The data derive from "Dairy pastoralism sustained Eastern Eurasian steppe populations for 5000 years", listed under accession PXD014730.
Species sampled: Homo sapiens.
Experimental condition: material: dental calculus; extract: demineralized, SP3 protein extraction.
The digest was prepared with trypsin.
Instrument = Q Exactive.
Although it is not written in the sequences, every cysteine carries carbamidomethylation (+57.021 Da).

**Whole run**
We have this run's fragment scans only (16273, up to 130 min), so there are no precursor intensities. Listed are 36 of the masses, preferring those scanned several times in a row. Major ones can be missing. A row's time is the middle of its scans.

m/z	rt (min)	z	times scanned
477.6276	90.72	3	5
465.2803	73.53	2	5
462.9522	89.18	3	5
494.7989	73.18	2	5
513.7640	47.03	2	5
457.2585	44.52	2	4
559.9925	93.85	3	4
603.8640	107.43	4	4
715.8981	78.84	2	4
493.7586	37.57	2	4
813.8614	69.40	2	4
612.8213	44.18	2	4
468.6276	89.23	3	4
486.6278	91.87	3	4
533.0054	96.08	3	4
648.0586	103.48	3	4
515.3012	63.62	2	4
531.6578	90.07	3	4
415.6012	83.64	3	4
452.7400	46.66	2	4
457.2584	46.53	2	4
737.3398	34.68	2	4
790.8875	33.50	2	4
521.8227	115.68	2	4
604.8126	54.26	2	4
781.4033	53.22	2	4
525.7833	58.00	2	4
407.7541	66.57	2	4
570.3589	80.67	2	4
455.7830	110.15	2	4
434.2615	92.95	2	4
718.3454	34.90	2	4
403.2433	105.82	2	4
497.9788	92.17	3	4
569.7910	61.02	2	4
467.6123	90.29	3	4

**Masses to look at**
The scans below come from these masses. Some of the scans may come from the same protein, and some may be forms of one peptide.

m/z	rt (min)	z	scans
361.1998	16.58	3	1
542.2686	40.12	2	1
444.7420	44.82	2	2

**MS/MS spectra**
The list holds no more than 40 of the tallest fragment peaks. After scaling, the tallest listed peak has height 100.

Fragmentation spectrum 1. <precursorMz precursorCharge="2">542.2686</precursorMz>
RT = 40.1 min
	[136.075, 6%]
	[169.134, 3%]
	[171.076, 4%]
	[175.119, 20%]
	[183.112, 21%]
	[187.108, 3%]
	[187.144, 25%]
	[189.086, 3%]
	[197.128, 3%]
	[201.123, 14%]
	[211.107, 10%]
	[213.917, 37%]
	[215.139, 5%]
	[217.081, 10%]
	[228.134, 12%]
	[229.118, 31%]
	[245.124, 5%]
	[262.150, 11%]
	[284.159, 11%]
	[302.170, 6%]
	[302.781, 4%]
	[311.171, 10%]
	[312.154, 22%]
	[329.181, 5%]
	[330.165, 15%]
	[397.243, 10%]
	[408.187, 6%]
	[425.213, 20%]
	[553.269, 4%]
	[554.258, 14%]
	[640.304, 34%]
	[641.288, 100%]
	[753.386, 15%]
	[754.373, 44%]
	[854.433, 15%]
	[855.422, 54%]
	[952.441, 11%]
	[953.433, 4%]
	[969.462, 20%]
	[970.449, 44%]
What each peak is: 175.119 [y1] | 262.150 [y2] | 425.213 [y3] | 554.258 [y4] | 641.288 [y5] | 754.373 [y6] | 855.422 [y7] | 970.449 [y8] | 229.118 [b2] | 330.165 [b3] | 245.124 [y2-NH3] | 408.187 [y3-NH3] | 952.441 [y8-H2O] | 211.107 [b2-H2O] | 312.154 [b3-H2O] | 201.123 [a2] | 302.170 [a3] | 187.144 [int TL-CO] | 189.086 [int N[Deamidated]T-CO] | 197.128 [int TL-H2O] | 215.139 [int TL] | 217.081 [int N[Deamidated]T] | 136.075 [imm(Y)]
Matches:
* LN[Deamidated]TLSQ[Deamidated]YSR - fairly confident, 95%
Protein: Ameloblastin (AMBN, Q9NP70)

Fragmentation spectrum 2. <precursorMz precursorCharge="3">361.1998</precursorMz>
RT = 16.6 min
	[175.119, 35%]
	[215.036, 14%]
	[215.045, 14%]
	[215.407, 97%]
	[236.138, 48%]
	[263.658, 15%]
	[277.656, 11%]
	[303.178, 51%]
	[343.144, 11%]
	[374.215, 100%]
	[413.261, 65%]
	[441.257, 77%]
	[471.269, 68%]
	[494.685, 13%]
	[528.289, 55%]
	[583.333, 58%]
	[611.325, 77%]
What each peak is: 175.119 [y1] | 277.656 [y4 2+] | 611.325 [y5] | 471.269 [b5] | 236.138 [b5 2+] | 528.289 [b6]
Matches:
* VASRGGHLER - leaning, 75%
Protein: Echinoderm microtubule-associated protein-like 6 (EML6, Q6ZMW3), if the peptide is right

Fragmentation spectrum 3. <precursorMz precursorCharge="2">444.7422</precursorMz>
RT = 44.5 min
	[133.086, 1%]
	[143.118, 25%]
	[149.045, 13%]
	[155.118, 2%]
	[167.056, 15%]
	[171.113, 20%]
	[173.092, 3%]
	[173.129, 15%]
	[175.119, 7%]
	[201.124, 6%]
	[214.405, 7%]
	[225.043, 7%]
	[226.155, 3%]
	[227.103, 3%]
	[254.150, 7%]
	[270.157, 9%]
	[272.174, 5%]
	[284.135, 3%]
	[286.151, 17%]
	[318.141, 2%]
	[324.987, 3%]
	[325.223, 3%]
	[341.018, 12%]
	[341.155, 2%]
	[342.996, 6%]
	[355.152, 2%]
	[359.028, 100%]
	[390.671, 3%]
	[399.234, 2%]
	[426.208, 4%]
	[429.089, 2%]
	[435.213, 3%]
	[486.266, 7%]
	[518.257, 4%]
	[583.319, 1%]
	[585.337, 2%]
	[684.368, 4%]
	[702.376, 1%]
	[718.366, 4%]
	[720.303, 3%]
What each peak is: 175.119 [y1] | 272.174 [y2] | 286.151 [b2] | 486.266 [b4]
Matches:
* VWVTMPR - fairly confident, 90%
Protein: Striated muscle preferentially expressed protein kinase (SPEG, Q15772)

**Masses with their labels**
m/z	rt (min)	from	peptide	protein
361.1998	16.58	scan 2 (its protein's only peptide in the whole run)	VASRGGHLER (uncertain)	EML6, if the peptide is right (rests on one peptide)
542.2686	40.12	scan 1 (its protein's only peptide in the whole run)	LN[Deamidated]TLSQ[Deamidated]YSR	AMBN (rests on one peptide)
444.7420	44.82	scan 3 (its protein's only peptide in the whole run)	VWVTMPR	SPEG (rests on one peptide)